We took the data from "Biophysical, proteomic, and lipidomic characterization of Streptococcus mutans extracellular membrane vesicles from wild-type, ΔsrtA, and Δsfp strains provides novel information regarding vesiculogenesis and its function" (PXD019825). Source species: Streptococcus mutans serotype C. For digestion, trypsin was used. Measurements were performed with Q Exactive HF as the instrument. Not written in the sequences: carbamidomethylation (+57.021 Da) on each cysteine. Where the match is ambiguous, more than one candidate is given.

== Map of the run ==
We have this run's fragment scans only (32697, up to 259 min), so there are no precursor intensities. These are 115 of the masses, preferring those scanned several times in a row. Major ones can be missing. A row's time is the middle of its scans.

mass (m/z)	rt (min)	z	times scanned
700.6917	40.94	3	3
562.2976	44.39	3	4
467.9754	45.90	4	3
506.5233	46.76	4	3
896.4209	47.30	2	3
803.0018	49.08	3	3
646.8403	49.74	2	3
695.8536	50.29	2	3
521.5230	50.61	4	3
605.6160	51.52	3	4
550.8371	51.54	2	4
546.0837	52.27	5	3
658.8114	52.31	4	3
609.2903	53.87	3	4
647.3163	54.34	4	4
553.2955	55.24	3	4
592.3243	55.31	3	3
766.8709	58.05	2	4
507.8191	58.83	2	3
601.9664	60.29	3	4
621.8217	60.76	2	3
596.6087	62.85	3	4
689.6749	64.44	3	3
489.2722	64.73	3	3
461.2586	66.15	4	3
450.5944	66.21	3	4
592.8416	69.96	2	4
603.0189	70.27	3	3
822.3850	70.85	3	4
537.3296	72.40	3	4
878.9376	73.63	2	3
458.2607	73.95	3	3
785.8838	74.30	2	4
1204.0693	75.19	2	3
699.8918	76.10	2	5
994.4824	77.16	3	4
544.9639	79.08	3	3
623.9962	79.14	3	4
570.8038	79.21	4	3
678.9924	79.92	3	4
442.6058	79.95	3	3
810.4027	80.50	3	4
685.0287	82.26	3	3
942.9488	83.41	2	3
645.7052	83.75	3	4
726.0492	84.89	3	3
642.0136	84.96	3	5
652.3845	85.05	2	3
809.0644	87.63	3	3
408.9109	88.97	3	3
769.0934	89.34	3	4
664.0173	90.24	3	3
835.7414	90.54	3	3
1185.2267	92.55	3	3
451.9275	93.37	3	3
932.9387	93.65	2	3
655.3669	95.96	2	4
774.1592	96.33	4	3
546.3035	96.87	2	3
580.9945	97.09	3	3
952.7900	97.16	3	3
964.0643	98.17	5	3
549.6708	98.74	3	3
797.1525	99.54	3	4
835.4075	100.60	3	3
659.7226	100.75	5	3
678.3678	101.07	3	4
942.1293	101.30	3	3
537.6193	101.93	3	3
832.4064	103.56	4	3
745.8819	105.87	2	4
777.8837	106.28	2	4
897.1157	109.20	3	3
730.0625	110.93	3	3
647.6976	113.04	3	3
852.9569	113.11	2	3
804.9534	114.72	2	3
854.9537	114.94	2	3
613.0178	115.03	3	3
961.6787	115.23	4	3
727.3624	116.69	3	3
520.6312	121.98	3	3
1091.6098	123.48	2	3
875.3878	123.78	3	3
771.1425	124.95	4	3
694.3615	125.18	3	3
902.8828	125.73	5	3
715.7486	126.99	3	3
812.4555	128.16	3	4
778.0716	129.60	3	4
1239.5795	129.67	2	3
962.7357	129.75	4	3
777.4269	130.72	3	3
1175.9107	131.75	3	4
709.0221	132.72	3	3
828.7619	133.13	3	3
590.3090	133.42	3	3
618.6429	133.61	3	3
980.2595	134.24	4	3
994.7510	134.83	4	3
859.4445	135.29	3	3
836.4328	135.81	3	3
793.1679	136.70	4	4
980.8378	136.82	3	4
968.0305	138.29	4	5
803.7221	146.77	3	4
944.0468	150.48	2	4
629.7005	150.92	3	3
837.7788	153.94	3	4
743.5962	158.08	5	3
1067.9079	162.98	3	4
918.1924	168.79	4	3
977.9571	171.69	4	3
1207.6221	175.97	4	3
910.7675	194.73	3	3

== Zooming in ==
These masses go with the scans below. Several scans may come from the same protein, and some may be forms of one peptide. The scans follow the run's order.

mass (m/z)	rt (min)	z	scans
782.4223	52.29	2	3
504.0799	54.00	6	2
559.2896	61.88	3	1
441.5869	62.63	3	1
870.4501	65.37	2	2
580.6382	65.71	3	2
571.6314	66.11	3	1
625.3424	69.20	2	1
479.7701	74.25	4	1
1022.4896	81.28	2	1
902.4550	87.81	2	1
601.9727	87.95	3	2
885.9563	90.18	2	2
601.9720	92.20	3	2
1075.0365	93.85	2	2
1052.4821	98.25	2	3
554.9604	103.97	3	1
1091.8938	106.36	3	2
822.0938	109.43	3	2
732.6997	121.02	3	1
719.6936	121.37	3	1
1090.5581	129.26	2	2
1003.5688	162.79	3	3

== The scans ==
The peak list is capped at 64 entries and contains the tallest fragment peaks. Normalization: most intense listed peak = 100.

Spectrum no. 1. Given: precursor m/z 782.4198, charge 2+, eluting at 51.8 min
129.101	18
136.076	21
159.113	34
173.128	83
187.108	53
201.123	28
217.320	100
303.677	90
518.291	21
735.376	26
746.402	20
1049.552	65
Peak assignments: 518.291: y(5) | 746.402: y(7) +LD | 1049.552: y(10) +GFV | 187.108: b(2) +SV | 129.101: y(1)-H2O | 159.113: a(2)
Sequence: SVLSQGFVLDGKGEK (fairly confident, 90%)

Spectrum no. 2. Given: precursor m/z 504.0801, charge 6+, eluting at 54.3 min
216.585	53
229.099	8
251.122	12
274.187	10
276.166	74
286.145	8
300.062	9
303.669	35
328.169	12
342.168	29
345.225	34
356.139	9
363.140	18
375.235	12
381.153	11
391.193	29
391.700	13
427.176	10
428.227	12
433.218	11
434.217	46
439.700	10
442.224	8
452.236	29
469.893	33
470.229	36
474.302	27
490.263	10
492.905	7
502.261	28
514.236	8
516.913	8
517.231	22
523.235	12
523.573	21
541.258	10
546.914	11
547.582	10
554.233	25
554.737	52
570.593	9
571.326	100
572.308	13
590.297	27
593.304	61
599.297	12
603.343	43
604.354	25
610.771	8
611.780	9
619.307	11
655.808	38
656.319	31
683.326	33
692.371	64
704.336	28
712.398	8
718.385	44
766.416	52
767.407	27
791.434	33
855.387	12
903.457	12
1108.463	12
Peak assignments: 274.187: y(2) +VR | 345.225: y(3) +A | 571.326: y(5) +PE | 718.385: y(6) +F | 428.227: y(7)++ +H | 599.297: y(10)++ +VEN | 683.326: b(5) | 342.168: b(5)++ | 391.700: b(6)++ +V | 442.224: b(7)++ +T | 704.336: b(11)++ | 469.893: b(11)+++ | 523.235: b(12)+++ +C | 546.914: b(13)+++ +A | 855.387: b(14)++ +A | 570.593: b(14)+++ | 541.258: y(9)-NH3++ | 590.297: y(10)-H2O++ | 433.218: b(7)-H2O++ | 363.140: ENH-H2O internal | 381.153: ENH internal | 470.229: b(11)+++ M+1 | 523.573: b(12)+++ M+1
Sequence: ERPYHVTICNHCAAIVENHFPEAVR (confident, 99%)

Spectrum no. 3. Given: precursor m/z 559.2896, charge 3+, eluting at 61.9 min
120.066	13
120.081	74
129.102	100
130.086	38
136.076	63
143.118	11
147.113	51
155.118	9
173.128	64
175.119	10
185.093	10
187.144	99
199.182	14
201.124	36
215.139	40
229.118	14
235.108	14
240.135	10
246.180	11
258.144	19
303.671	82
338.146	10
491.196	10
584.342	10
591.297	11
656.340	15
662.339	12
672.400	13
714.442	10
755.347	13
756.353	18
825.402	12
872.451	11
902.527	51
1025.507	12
Peak assignments: 147.113: y(1) +K | 246.180: y(2) +V | 591.297: y(5) +SEE | 662.339: y(6) +A | 825.402: y(7) +Y | 1025.507: y(9) +TV | 201.124: b(2) +SL | 129.102: y(1)-H2O | 130.086: y(1)-NH3 | 173.128: a(2) | 338.146: EAH internal | 136.076: Imm-Y
Sequence: SLEAHLTVYASEEVK (confident, 99%)

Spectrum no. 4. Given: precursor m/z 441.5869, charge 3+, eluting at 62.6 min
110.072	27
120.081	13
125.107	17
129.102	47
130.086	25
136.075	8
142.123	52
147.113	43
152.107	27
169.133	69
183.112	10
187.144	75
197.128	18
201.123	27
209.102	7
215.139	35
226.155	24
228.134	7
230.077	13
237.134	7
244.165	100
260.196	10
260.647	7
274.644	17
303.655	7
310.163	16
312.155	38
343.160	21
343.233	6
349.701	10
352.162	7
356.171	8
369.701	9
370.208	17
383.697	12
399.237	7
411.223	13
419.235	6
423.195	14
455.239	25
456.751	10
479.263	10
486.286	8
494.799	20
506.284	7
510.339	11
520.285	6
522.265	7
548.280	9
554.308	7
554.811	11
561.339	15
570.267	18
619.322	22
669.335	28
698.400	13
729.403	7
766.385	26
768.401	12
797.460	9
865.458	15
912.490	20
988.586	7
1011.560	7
Peak assignments: 147.113: y(1) +K | 244.165: y(2) +P | 343.233: y(3) +V | 561.339: y(5) +AF | 698.400: y(6) +H | 349.701: y(6)++ | 797.460: y(7) +V | 399.237: y(7)++ | 912.490: y(8) +D | 456.751: y(8)++ | 1011.560: y(9) +V | 506.284: y(9)++ | 554.811: y(10)++ +P | 370.208: y(10)+++ | 215.139: b(2) +LT | 129.102: y(1)-H2O | 130.086: y(1)-NH3 | 226.155: y(2)-H2O | 197.128: b(2)-H2O | 187.144: a(2) | 312.155: PVD internal | 352.162: DVH internal | 356.171: HAF internal | 411.223: PVDV internal | 423.195: DVHA internal | 455.239: VHAF internal | 548.280: PVDVH internal | 619.322: PVDVHA internal | 110.072: Imm-H | 120.081: Imm-F
Sequence: LTPVDVHAFVPK (confident, 99%)

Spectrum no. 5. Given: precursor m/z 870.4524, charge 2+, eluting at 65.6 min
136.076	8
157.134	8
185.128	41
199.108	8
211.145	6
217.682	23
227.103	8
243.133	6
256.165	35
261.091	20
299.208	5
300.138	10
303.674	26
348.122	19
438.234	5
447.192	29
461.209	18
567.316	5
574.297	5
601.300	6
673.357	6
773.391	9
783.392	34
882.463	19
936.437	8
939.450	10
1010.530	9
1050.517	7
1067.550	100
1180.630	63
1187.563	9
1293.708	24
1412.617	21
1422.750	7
Peak assignments: 567.316: y(4) | 783.392: y(6) +SE | 882.463: y(7) +V | 1010.530: y(8) +Q | 1067.550: y(9) +G | 1180.630: y(10) +L | 1293.708: y(11) +I | 1422.750: y(12) +E | 447.192: b(4) | 673.357: b(6) +IL | 1050.517: y(9)-NH3 | 300.138: b(3)-H2O | 243.133: EI internal | 261.091: ME internal | 348.122: SME internal | 136.076: Imm-Y
Sequence: VSMEILGQVSETYRK (confident, 99%)

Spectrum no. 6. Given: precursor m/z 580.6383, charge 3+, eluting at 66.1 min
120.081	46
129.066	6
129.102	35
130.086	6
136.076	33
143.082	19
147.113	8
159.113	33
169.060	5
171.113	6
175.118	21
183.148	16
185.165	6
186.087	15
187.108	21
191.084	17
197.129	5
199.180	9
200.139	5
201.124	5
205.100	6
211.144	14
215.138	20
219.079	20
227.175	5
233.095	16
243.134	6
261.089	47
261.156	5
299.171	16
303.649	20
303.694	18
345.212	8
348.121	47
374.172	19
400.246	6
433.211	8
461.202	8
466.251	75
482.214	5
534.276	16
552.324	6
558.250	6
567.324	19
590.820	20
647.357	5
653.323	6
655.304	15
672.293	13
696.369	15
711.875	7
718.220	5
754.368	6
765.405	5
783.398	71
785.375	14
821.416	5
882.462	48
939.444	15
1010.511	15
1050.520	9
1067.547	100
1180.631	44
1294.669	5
The same neutral mass as scan 5, in a different charge state and at about the same time. The peaks in common include scan 5's y(4), y(6), y(7), y(9) and y(10).
Peak assignments: 147.113: y(1) +K | 567.324: y(4) +TYR | 696.369: y(5) +E | 783.398: y(6) +S | 882.462: y(7) +V | 1067.547: y(9) +GQ | 534.276: y(9)++ | 1180.631: y(10) +L | 590.820: y(10)++ | 647.357: y(11)++ +I | 711.875: y(12)++ +E | 187.108: b(2) +VS | 129.102: y(1)-H2O | 130.086: y(1)-NH3 | 1050.520: y(9)-NH3 | 159.113: a(2) | 171.113: LG internal | 186.087: GQ internal | 191.084: SM-CO internal | 199.180: IL-CO internal | 215.138: EI-CO internal | 219.079: SM internal | 227.175: IL internal | 233.095: ME-CO internal | 243.134: EI internal | 261.089: ME internal | 299.171: LGQ internal | 348.121: SME internal | 374.172: MEI internal | 461.202: SMEI internal | 136.076: Imm-Y
Sequence: VSMEILGQVSETYRK (confident, 99%)

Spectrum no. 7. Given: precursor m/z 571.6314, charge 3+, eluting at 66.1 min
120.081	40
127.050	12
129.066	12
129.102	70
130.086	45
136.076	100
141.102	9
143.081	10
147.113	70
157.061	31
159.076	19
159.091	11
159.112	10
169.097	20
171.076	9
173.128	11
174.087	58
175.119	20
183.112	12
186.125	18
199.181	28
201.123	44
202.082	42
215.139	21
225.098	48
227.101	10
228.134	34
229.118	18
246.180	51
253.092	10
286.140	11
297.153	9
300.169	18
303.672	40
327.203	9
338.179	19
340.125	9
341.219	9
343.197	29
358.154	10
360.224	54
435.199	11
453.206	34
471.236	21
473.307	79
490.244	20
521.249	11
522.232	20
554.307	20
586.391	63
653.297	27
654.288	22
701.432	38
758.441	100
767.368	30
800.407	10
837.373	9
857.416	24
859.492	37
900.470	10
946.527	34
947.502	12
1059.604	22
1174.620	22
Peak assignments: -
Sequence: not identified

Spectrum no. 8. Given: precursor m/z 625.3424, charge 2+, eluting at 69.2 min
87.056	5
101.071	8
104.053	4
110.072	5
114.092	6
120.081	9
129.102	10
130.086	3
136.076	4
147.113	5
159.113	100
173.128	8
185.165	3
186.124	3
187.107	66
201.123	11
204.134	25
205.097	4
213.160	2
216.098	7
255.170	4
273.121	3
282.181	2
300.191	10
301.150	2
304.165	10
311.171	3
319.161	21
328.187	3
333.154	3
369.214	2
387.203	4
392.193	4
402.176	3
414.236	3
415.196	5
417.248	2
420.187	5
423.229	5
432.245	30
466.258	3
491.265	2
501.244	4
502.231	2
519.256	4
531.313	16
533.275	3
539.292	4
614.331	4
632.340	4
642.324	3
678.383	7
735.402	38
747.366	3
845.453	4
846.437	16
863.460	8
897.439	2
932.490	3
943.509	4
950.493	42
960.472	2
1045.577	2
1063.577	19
Against scan 1, the neutral mass is about 314.15 Da lighter. Recurring here: scan 1's b(2). Shifted by that mass: that scan's y(5) to 204.134 (y(2) here), y(7) to 432.245 (y(4) here), y(10) to 735.402 (y(7) here).
Peak assignments: 147.113: y(1) +K | 204.134: y(2) +G | 319.161: y(3) +D | 432.245: y(4) +L | 531.313: y(5) +V | 678.383: y(6) +F | 735.402: y(7) +G | 863.460: y(8) +Q | 950.493: y(9) +S | 1063.577: y(10) +L | 187.107: b(2) +SV | 300.191: b(3) +L | 129.102: y(1)-H2O | 130.086: y(1)-NH3 | 186.124: y(2)-H2O | 301.150: y(3)-H2O | 414.236: y(4)-H2O | 845.453: y(8)-H2O | 846.437: y(8)-NH3 | 423.229: y(8)-H2O++ | 932.490: y(9)-H2O | 282.181: b(3)-H2O | 369.214: b(4)-H2O | 159.113: a(2) | 173.128: LS-CO internal | 185.165: VL-CO internal | 201.123: LS internal | 205.097: GF internal | 213.160: VL internal | 216.098: SQ internal | 273.121: SQG internal | 304.165: GFV internal | 328.187: VLD internal | 333.154: QGF internal | 417.248: GFVL internal | 420.187: SQGF internal | 101.071: Imm-Q | 120.081: Imm-F
Sequence: SVLSQGFVLDGK (confident, 99%)

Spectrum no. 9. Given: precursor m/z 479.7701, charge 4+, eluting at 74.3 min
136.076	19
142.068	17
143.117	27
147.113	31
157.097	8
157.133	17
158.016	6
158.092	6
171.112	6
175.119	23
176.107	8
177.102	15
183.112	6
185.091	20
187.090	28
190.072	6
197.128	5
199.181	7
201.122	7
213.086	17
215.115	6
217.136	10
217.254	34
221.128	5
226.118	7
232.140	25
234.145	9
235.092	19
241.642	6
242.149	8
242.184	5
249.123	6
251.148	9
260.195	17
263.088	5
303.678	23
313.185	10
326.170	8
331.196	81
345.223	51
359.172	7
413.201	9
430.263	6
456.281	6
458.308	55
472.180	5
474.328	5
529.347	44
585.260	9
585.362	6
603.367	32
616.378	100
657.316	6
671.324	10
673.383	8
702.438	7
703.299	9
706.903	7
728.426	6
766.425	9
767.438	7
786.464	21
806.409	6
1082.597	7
Peak assignments: 147.113: y(1) +K | 234.145: y(2) +S | 331.196: y(3) +P | 430.263: y(4) +V | 673.383: y(6) +DK | 786.464: y(7) +L | 706.903: y(13)++ | 263.088: b(2) +MM | 313.185: y(3)-H2O | 157.097: y(3)-H2O++ | 671.324: b(6)-NH3 | 235.092: a(2) | 413.201: PSID internal | 456.281: LDKV internal
Sequence: MMLKPSIDTLLDKVPSK (confident, 99%)

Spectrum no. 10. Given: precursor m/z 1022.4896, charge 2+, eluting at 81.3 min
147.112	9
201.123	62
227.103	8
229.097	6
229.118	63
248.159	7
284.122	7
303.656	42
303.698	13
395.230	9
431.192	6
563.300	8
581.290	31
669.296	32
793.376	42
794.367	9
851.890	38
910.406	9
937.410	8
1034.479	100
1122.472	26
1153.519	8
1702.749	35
Peak assignments: 147.112: y(1) +K | 248.159: y(2) +T | 395.230: y(3) +F | 581.290: y(5) +GE | 793.376: y(7) +PN(+0.98) | 937.410: y(9) +GS | 1034.479: y(10) +P | 1702.749: y(16) | 851.890: y(16)++ | 229.118: b(2) +DL | 1153.519: y(11)-H2O | 794.367: y(15)-H2O++ | 201.123: a(2) | 227.103: PE internal | 284.122: PEG internal | 431.192: PEGF internal | 669.296: PEGFTH internal
Sequence: DLLPEGFTHPGSPN(+0.98)GEFTK (confident, 98%)

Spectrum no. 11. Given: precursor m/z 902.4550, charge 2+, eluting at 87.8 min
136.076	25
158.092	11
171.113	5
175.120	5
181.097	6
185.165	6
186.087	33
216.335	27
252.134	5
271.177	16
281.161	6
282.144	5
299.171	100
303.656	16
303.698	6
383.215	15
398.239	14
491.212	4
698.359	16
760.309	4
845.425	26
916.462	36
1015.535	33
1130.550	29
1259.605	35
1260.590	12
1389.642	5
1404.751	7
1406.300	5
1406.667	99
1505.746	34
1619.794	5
Peak assignments: 175.120: y(1) +R | 383.215: y(3) +HA | 698.359: y(6) +SVE | 845.425: y(7) +F | 916.462: y(8) +A | 1015.535: y(9) +V | 1130.550: y(10) +D | 1259.605: y(11) +E | 1406.667: y(12) +F | 1505.746: y(13) +V | 186.087: b(2) +NA | 299.171: b(3) +L | 398.239: b(4) +V | 1389.642: y(12)-NH3 | 281.161: b(3)-H2O | 282.144: b(3)-NH3 | 158.092: a(2) | 271.177: a(3) | 171.113: VA internal | 491.212: VFED internal
Sequence: NALVFEDVAFSVEHAR (confident, 99%)

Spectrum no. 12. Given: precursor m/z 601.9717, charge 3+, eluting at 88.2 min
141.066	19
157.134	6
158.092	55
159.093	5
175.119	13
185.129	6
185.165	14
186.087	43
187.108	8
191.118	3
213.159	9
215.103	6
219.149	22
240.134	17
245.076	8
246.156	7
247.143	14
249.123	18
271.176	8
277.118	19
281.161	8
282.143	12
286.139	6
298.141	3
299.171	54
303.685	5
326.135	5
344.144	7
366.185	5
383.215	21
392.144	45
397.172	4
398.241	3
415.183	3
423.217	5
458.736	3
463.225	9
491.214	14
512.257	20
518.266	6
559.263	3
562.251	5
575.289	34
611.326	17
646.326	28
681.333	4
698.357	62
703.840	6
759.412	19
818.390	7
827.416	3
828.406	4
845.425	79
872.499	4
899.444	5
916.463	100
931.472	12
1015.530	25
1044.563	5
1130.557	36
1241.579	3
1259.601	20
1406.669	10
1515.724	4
Same neutral mass as scan 11, in a different charge state and at about the same time. The peaks in common include scan 11's y(3), y(6), y(7), y(8), y(9), y(10), y(11) and y(12).
Peak assignments: 175.119: y(1) +R | 246.156: y(2) +A | 383.215: y(3) +H | 512.257: y(4) +E | 611.326: y(5) +V | 698.357: y(6) +S | 845.425: y(7) +F | 423.217: y(7)++ | 916.463: y(8) +A | 458.736: y(8)++ | 1015.530: y(9) +V | 1130.557: y(10) +D | 1259.601: y(11) +E | 1406.669: y(12) +F | 703.840: y(12)++ | 186.087: b(2) +NA | 299.171: b(3) +L | 398.241: b(4) +V | 366.185: y(3)-NH3 | 681.333: y(6)-NH3 | 827.416: y(7)-H2O | 828.406: y(7)-NH3 | 899.444: y(8)-NH3 | 1241.579: y(11)-H2O | 281.161: b(3)-H2O | 282.143: b(3)-NH3 | 158.092: a(2) | 271.176: a(3) | 157.134: AL-CO internal | 185.129: AL internal | 185.165: LV-CO internal | 187.108: SV internal | 213.159: LV internal | 215.103: DV internal | 219.149: VF-CO internal | 245.076: ED internal | 247.143: VF internal | 249.123: FE-CO internal | 277.118: FE internal | 286.139: DVA internal | 326.135: EDV-H2O internal | 344.144: EDV internal | 392.144: FED internal | 415.183: EDVA internal | 491.214: VFED internal
Sequence: NALVFEDVAFSVEHAR (confident, 99%)

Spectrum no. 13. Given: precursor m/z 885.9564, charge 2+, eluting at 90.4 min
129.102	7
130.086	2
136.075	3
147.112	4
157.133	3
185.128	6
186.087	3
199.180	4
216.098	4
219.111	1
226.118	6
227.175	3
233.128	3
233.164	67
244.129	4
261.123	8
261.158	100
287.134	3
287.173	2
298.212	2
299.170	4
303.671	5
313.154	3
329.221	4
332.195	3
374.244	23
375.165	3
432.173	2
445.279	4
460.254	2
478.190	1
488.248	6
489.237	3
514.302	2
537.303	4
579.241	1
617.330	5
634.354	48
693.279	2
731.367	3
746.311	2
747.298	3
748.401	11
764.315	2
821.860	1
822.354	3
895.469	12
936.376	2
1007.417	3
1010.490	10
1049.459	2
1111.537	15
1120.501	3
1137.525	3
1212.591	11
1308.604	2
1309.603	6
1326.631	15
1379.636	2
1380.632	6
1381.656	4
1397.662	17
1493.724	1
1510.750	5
Peak assignments: 147.112: y(1) +K | 537.303: y(4) +YIN | 634.354: y(5) +P | 748.401: y(6) +N | 895.469: y(7) +F | 1010.490: y(8) +D | 1111.537: y(9) +T | 1212.591: y(10) +T | 1326.631: y(11) +N | 261.158: b(2) +FL | 374.244: b(3) +I | 445.279: b(4) +A | 1397.662: b(12) | 1510.750: b(13) +I | 129.102: y(1)-H2O | 130.086: y(1)-NH3 | 244.129: y(2)-NH3 | 617.330: y(5)-NH3 | 731.367: y(6)-NH3 | 1308.604: y(11)-H2O | 1309.603: y(11)-NH3 | 1380.632: b(12)-NH3 | 1493.724: b(13)-NH3 | 233.164: a(2) | 157.133: IA-CO internal | 185.128: IA internal | 186.087: AN internal | 199.180: LI-CO internal | 216.098: NT internal | 227.175: LI internal | 233.128: PY-CO internal | 261.123: PY internal | 287.134: ANT internal | 298.212: LIA internal | 299.170: IAN internal | 375.165: NPY internal | 432.173: NTTD internal | 478.190: TDFN internal | 488.248: NPYI internal | 136.075: Imm-Y
Sequence: FLIANTTDFNPYINK (confident, 99%)

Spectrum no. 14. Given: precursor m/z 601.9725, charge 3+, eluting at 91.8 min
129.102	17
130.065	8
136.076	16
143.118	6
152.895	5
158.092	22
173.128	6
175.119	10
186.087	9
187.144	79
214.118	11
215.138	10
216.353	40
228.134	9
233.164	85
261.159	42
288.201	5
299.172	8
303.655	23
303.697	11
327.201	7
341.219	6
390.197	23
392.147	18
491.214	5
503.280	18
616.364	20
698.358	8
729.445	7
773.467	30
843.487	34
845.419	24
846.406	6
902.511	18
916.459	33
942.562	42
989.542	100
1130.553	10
The same neutral mass as scan 11, in a different charge state, but 4 min later. Shared peaks include that scan's b(2), b(3), y(1), y(6), y(7), y(8) and y(10).
Peak assignments: 175.119: y(1) +R | 698.358: y(6) | 845.419: y(7) +F | 916.459: y(8) +A | 1130.553: y(10) +DV | 186.087: b(2) +NA | 299.172: b(3) +L | 158.092: a(2)
Sequence: NALVFEDVAFSVEHAR (fairly confident, 90%)
Apparently also in the isolation window: FIVNILLNEK (2+), giving 261.159: b(2) | 390.197: y(3) | 503.280: y(4) | 616.364: y(5) | 729.445: y(6) | 843.487: y(7) | 942.562: y(8)

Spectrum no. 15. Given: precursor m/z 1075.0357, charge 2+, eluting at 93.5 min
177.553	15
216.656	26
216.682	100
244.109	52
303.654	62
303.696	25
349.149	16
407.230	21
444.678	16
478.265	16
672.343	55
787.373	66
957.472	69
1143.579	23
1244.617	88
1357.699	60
Peak assignments: 407.230: y(3) +PYK | 478.265: y(4) +A | 672.343: y(6) +GH | 787.373: y(7) +N(+0.98) | 957.472: y(9) +AV | 1143.579: y(11) +SV | 1244.617: y(12) +T | 1357.699: y(13) +I | 244.109: b(2) +GW | 349.149: FNS internal
Sequence: GWFNSSLITSVAVN(+0.98)GHAPYK (fairly confident, 90%)

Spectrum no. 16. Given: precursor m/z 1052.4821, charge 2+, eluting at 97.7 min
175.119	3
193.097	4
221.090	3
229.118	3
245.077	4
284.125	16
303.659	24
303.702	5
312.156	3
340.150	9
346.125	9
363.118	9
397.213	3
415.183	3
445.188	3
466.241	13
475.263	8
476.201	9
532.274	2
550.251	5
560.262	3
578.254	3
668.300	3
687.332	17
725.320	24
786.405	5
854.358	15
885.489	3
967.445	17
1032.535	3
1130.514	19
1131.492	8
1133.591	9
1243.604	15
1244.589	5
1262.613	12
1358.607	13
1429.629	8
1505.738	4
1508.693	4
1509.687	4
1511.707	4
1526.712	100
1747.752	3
Peak assignments: 175.119: y(1) +R | 466.241: y(3) +QY | 668.300: y(5) +SD | 725.320: y(6) +G | 854.358: y(7) +E | 967.445: y(8) +L | 1130.514: y(9) +Y | 1243.604: y(10) +L | 1358.607: y(11) +D | 1526.712: y(13) +PA | 245.077: b(2) +ED | 415.183: b(4) +LG | 578.254: b(5) +Y | 1508.693: y(13)-H2O | 1509.687: y(13)-NH3 | 340.150: b(3)-H2O | 550.251: a(5) | 193.097: GY-CO internal | 221.090: GY internal | 284.125: PAD internal
Sequence: EDLGYPADLYLEGSDQYR (confident, 99%)
Apparently also in the isolation window: VEADANGWETFVVPDSVGGR (2+), giving 229.118: b(2) | 475.263: y(5) | 786.405: y(8) | 1133.591: y(11) | 1505.738: y(14)

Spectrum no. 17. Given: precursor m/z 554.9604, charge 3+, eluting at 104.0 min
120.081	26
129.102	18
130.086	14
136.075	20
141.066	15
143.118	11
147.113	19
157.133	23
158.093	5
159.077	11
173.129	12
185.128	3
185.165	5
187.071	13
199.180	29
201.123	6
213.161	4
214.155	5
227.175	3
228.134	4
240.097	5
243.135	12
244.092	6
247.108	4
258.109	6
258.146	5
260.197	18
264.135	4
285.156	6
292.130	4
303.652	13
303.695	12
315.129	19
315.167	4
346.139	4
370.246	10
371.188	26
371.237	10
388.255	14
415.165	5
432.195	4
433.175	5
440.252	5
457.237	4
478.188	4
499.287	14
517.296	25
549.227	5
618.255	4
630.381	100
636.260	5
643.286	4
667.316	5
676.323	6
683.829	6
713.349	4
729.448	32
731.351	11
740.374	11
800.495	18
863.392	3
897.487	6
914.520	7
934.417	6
Peak assignments: 147.113: y(1) +K | 260.197: y(2) +L | 388.255: y(3) +Q | 517.296: y(4) +E | 630.381: y(5) +L | 729.448: y(6) +V | 800.495: y(7) +A | 914.520: y(8) +N | 187.071: b(2) +AD | 315.129: b(3) +Q | 478.188: b(4) +Y | 549.227: b(5) +A | 636.260: b(6) +S | 863.392: b(8) +LN | 934.417: b(9) +A | 129.102: y(1)-H2O | 130.086: y(1)-NH3 | 370.246: y(3)-H2O | 499.287: y(4)-H2O | 618.255: b(6)-H2O | 159.077: a(2) | 173.129: SL-CO internal | 185.165: VL-CO internal | 201.123: SL internal | 213.161: VL internal | 228.134: LN internal | 240.097: EQ-H2O internal | 243.135: LE internal | 244.092: DQ internal | 258.109: EQ internal | 264.135: QY-CO internal | 285.156: NAV internal | 292.130: QY internal | 315.167: SLN internal | 136.075: Imm-Y
Sequence: ADQYASLNAVLEQLK (confident, 99%)

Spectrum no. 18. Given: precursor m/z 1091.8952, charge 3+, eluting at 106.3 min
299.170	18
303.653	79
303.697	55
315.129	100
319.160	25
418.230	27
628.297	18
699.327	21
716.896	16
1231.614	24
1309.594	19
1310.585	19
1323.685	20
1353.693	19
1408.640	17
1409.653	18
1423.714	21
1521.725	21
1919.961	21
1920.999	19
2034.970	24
Peak assignments: -
Sequence: unidentified

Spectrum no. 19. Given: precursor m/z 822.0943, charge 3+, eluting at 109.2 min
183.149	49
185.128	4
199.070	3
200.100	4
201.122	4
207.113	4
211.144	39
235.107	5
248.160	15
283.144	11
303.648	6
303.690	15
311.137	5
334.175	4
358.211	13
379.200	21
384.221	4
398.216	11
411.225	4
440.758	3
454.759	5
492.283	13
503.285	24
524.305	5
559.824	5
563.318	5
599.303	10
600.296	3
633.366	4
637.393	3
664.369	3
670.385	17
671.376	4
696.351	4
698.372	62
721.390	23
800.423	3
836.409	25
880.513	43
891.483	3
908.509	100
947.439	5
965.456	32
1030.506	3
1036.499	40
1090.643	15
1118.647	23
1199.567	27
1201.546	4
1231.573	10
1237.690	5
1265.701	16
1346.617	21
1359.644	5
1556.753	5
Peak assignments: 248.160: y(2) +TK | 379.200: y(3) +M | 492.283: y(4) +I | 563.318: y(5) +A | 664.369: y(6) +T | 721.390: y(7) +G | 836.409: y(8) +D | 965.456: y(9) +E | 1036.499: y(10) +A | 1199.567: y(11) +Y | 1346.617: y(12) +F | 1556.753: y(14) +PI | 599.303: b(5) | 698.372: b(6) +V | 398.216: b(7)++ +P | 908.509: b(8) +L | 454.759: b(8)++ | 503.285: b(9)++ +P | 1118.647: b(10) +I | 559.824: b(10)++ | 1265.701: b(11) +F | 633.366: b(11)++ | 947.439: y(9)-H2O | 891.483: b(8)-NH3 | 880.513: a(8) | 183.149: PL-CO internal | 185.128: AI internal | 207.113: YA-CO internal | 211.144: PL internal | 235.107: YA internal | 283.144: FY-CO internal | 311.137: FY internal | 358.211: PIF internal
Sequence: QRAWGVPLPIFYAEDGTAIMTK (confident, 99%)
Apparently also in the isolation window: LGYVSLEFAQQSNDDYLLTYK (3+), giving 334.175: b(3) | 411.225: y(3) | 524.305: y(4) | 637.393: y(5) | 1030.506: y(8) | 1359.644: y(11)

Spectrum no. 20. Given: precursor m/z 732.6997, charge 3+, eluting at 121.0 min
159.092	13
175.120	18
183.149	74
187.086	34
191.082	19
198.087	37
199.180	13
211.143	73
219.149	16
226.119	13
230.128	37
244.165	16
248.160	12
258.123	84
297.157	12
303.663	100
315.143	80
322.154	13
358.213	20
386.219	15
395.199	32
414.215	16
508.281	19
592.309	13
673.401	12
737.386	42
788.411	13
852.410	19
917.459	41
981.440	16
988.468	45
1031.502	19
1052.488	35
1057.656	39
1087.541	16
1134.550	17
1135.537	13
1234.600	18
Peak assignments: 248.160: y(2) +TK | 395.199: y(3) +M(+15.99) | 508.281: y(4) +I | 737.386: y(7) +GTA | 852.410: y(8) +D | 981.440: y(9) +E | 1052.488: y(10) +A | 258.123: b(2) +AW | 315.143: b(3) +G | 414.215: b(4) +V | 788.411: y(8)-CH4SO | 917.459: y(9)-CH4SO | 230.128: a(2) | 386.219: a(4) | 358.213: PIF internal | 592.309: PIFYA internal | 159.092: Imm-W
Sequence: AWGVPLPIFYAEDGTAIM(+15.99)TK (fairly confident, 90%)

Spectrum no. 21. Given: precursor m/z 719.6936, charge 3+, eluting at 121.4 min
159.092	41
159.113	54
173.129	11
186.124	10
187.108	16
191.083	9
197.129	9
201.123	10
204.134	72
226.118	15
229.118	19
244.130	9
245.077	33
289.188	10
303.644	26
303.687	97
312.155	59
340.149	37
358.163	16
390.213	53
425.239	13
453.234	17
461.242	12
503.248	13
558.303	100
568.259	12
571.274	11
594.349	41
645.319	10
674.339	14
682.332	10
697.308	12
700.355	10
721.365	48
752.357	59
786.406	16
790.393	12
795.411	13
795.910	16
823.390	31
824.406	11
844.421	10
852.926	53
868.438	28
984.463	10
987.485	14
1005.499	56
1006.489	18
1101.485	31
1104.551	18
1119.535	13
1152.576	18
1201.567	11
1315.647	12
Peak assignments: 204.134: y(2) +GK | 390.213: y(3) +W | 461.242: y(4) +A | 558.303: y(5) +P | 721.365: y(6) +Y | 868.438: y(7) +F | 1005.499: y(8) +H | 503.248: y(8)++ | 1104.551: y(9) +V | 674.339: y(11)++ +DK | 795.411: y(13)++ +EI | 852.926: y(14)++ +D | 340.149: b(3) +(-17.03)-QDI | 453.234: b(4) +L | 568.259: b(5) +D | 697.308: b(6) +E | 1152.576: b(10) | 645.319: b(11)++ +H | 186.124: y(2)-H2O | 187.108: y(2)-NH3 | 786.406: y(13)-H2O++ | 844.421: y(14)-NH3++ | 312.155: a(3) | 425.239: a(4) | 201.123: DI-CO internal | 229.118: DI internal | 244.130: DK internal | 245.077: DE internal | 358.163: LDE internal | 159.092: Imm-W | 795.910: y(13)++ M+1
Sequence: (-17.03)-QDILDEIDKVHFYPAWGK (confident, 99%)
Apparently also in the isolation window: SVDSSIQIQVDYAGSFGDAAK (3+), giving 289.188: y(3) | 752.357: y(8) | 823.390: y(9) | 1101.485: y(11)

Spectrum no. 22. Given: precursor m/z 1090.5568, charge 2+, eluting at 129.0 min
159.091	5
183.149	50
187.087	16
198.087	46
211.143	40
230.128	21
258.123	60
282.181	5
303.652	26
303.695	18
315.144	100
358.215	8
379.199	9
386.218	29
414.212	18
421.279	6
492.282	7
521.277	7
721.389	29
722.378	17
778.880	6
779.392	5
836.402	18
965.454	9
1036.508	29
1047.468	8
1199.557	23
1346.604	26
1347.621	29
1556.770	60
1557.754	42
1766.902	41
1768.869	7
Relative to scan 20, the neutral mass is about 15.98 Da lighter. Shared peaks include scan 20's b(2), b(3) and b(4). Moved by the same mass: scan 20's y(9) to 965.454, y(10) to 1036.508.
Peak assignments: 379.199: y(3) +MTK | 492.282: y(4) +I | 836.402: y(8) | 965.454: y(9) +E | 1036.508: y(10) +A | 1199.557: y(11) +Y | 1346.604: y(12) +F | 1556.770: y(14) +PI | 778.880: y(14)++ | 1766.902: y(16) +PL | 258.123: b(2) +AW | 315.144: b(3) +G | 414.212: b(4) +V | 721.389: b(7) +PLP | 230.128: a(2) | 386.218: a(4) | 183.149: PL-CO internal | 211.143: PL internal | 421.279: PLPI internal | 521.277: PIFY internal | 159.091: Imm-W
Sequence: AWGVPLPIFYAEDGTAIMTK (confident, 99%)

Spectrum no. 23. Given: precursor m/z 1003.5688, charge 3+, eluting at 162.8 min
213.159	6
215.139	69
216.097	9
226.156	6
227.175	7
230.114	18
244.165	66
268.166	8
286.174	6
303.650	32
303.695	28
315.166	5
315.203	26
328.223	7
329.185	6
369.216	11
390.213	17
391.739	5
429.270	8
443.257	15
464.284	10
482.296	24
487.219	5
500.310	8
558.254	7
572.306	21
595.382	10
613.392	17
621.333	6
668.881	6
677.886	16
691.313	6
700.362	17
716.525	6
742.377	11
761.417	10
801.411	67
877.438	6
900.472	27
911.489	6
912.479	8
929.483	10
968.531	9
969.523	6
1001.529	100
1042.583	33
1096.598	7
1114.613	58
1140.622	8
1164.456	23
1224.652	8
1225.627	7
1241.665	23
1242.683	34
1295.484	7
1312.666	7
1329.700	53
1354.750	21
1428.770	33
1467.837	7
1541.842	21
Peak assignments: 244.165: y(2) +PK | 315.203: y(3) +A | 443.257: y(4) +Q | 572.306: y(5) +E | 700.362: y(6) +Q | 801.411: y(7) +T | 900.472: y(8) +V | 1001.529: y(9) +T | 1114.613: y(10) +L | 1242.683: y(11) +Q | 1329.700: y(12) +S | 1428.770: y(13) +V | 1541.842: y(14) +I | 215.139: b(2) +TL | 328.223: b(3) +L | 429.270: b(4) +T | 500.310: b(5) +A | 613.392: b(6) +L | 929.483: b(9) +DSN | 1042.583: b(10) +I | 1241.665: b(12) +AQ | 1354.750: b(13) +L | 1467.837: b(14) +L | 226.156: y(2)-H2O | 1225.627: y(11)-NH3 | 1312.666: y(12)-NH3 | 482.296: b(5)-H2O | 595.382: b(6)-H2O | 911.489: b(9)-H2O | 912.479: b(9)-NH3 | 1096.598: b(11)-NH3 | 1224.652: b(12)-NH3 | 213.159: IV internal | 216.097: SQ internal | 227.175: LL internal | 230.114: TQ internal | 268.166: LTA-H2O internal | 286.174: LTA internal | 315.166: SNI internal
Sequence: TLLTALDSNIAQLLIVSQLTVTQEQAPK (confident, 99%)

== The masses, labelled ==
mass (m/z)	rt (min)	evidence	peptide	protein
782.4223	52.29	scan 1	SVLSQGFVLDGKGEK	ileS
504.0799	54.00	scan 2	ERPYHVTICNHCAAIVENHFPEAVR	ileS
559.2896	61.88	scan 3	SLEAHLTVYASEEVK	ileS
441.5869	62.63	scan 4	LTPVDVHAFVPK	tsaB
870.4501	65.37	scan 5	VSMEILGQVSETYRK	ileS
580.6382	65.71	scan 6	VSMEILGQVSETYRK	ileS
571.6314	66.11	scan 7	unassigned	-
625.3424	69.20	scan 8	SVLSQGFVLDGK	ileS
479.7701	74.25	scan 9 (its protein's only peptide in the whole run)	MMLKPSIDTLLDKVPSK	rpoZ (rests on one peptide)
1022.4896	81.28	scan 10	DLLPEGFTHPGSPN(+0.98)GEFTK	ileS
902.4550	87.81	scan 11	NALVFEDVAFSVEHAR	ileS
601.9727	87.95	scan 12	NALVFEDVAFSVEHAR	ileS
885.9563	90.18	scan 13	FLIANTTDFNPYINK	ileS
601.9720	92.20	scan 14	NALVFEDVAFSVEHAR	ileS
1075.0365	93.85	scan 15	GWFNSSLITSVAVN(+0.98)GHAPYK	ileS
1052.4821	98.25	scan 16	EDLGYPADLYLEGSDQYR	ileS
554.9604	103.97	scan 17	ADQYASLNAVLEQLK	tsaB
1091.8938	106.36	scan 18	unassigned	-
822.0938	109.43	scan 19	QRAWGVPLPIFYAEDGTAIMTK	ileS
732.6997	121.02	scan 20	AWGVPLPIFYAEDGTAIM(+15.99)TK	ileS
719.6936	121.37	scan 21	(-17.03)-QDILDEIDKVHFYPAWGK	ileS
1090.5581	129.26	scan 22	AWGVPLPIFYAEDGTAIMTK	ileS
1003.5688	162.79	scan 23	TLLTALDSNIAQLLIVSQLTVTQEQAPK	ileS

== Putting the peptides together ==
- Scans 1, 2, 3, 5, 6, 8, 10, 11, 12, 13, 14, 15, 16, 19, 20, 21, 22 and 23: 14 peptides of Isoleucine--tRNA ligase (ileS, Q8DVD3). These scans cover residues 421-438, 456-477, 502-520, 543-595, 633-647, 654-668, 826-884 and 900-924 of its 930 residues.
- Scans 4 and 17: 2 peptides of tRNA (Adenosine(37)-N6)-threonylcarbamoyltransferase complex dimerization subunit type 1 TsaB (tsaB, A0AAX1K0E1). These scans cover residues 133-147 and 191-202 of its 228 residues.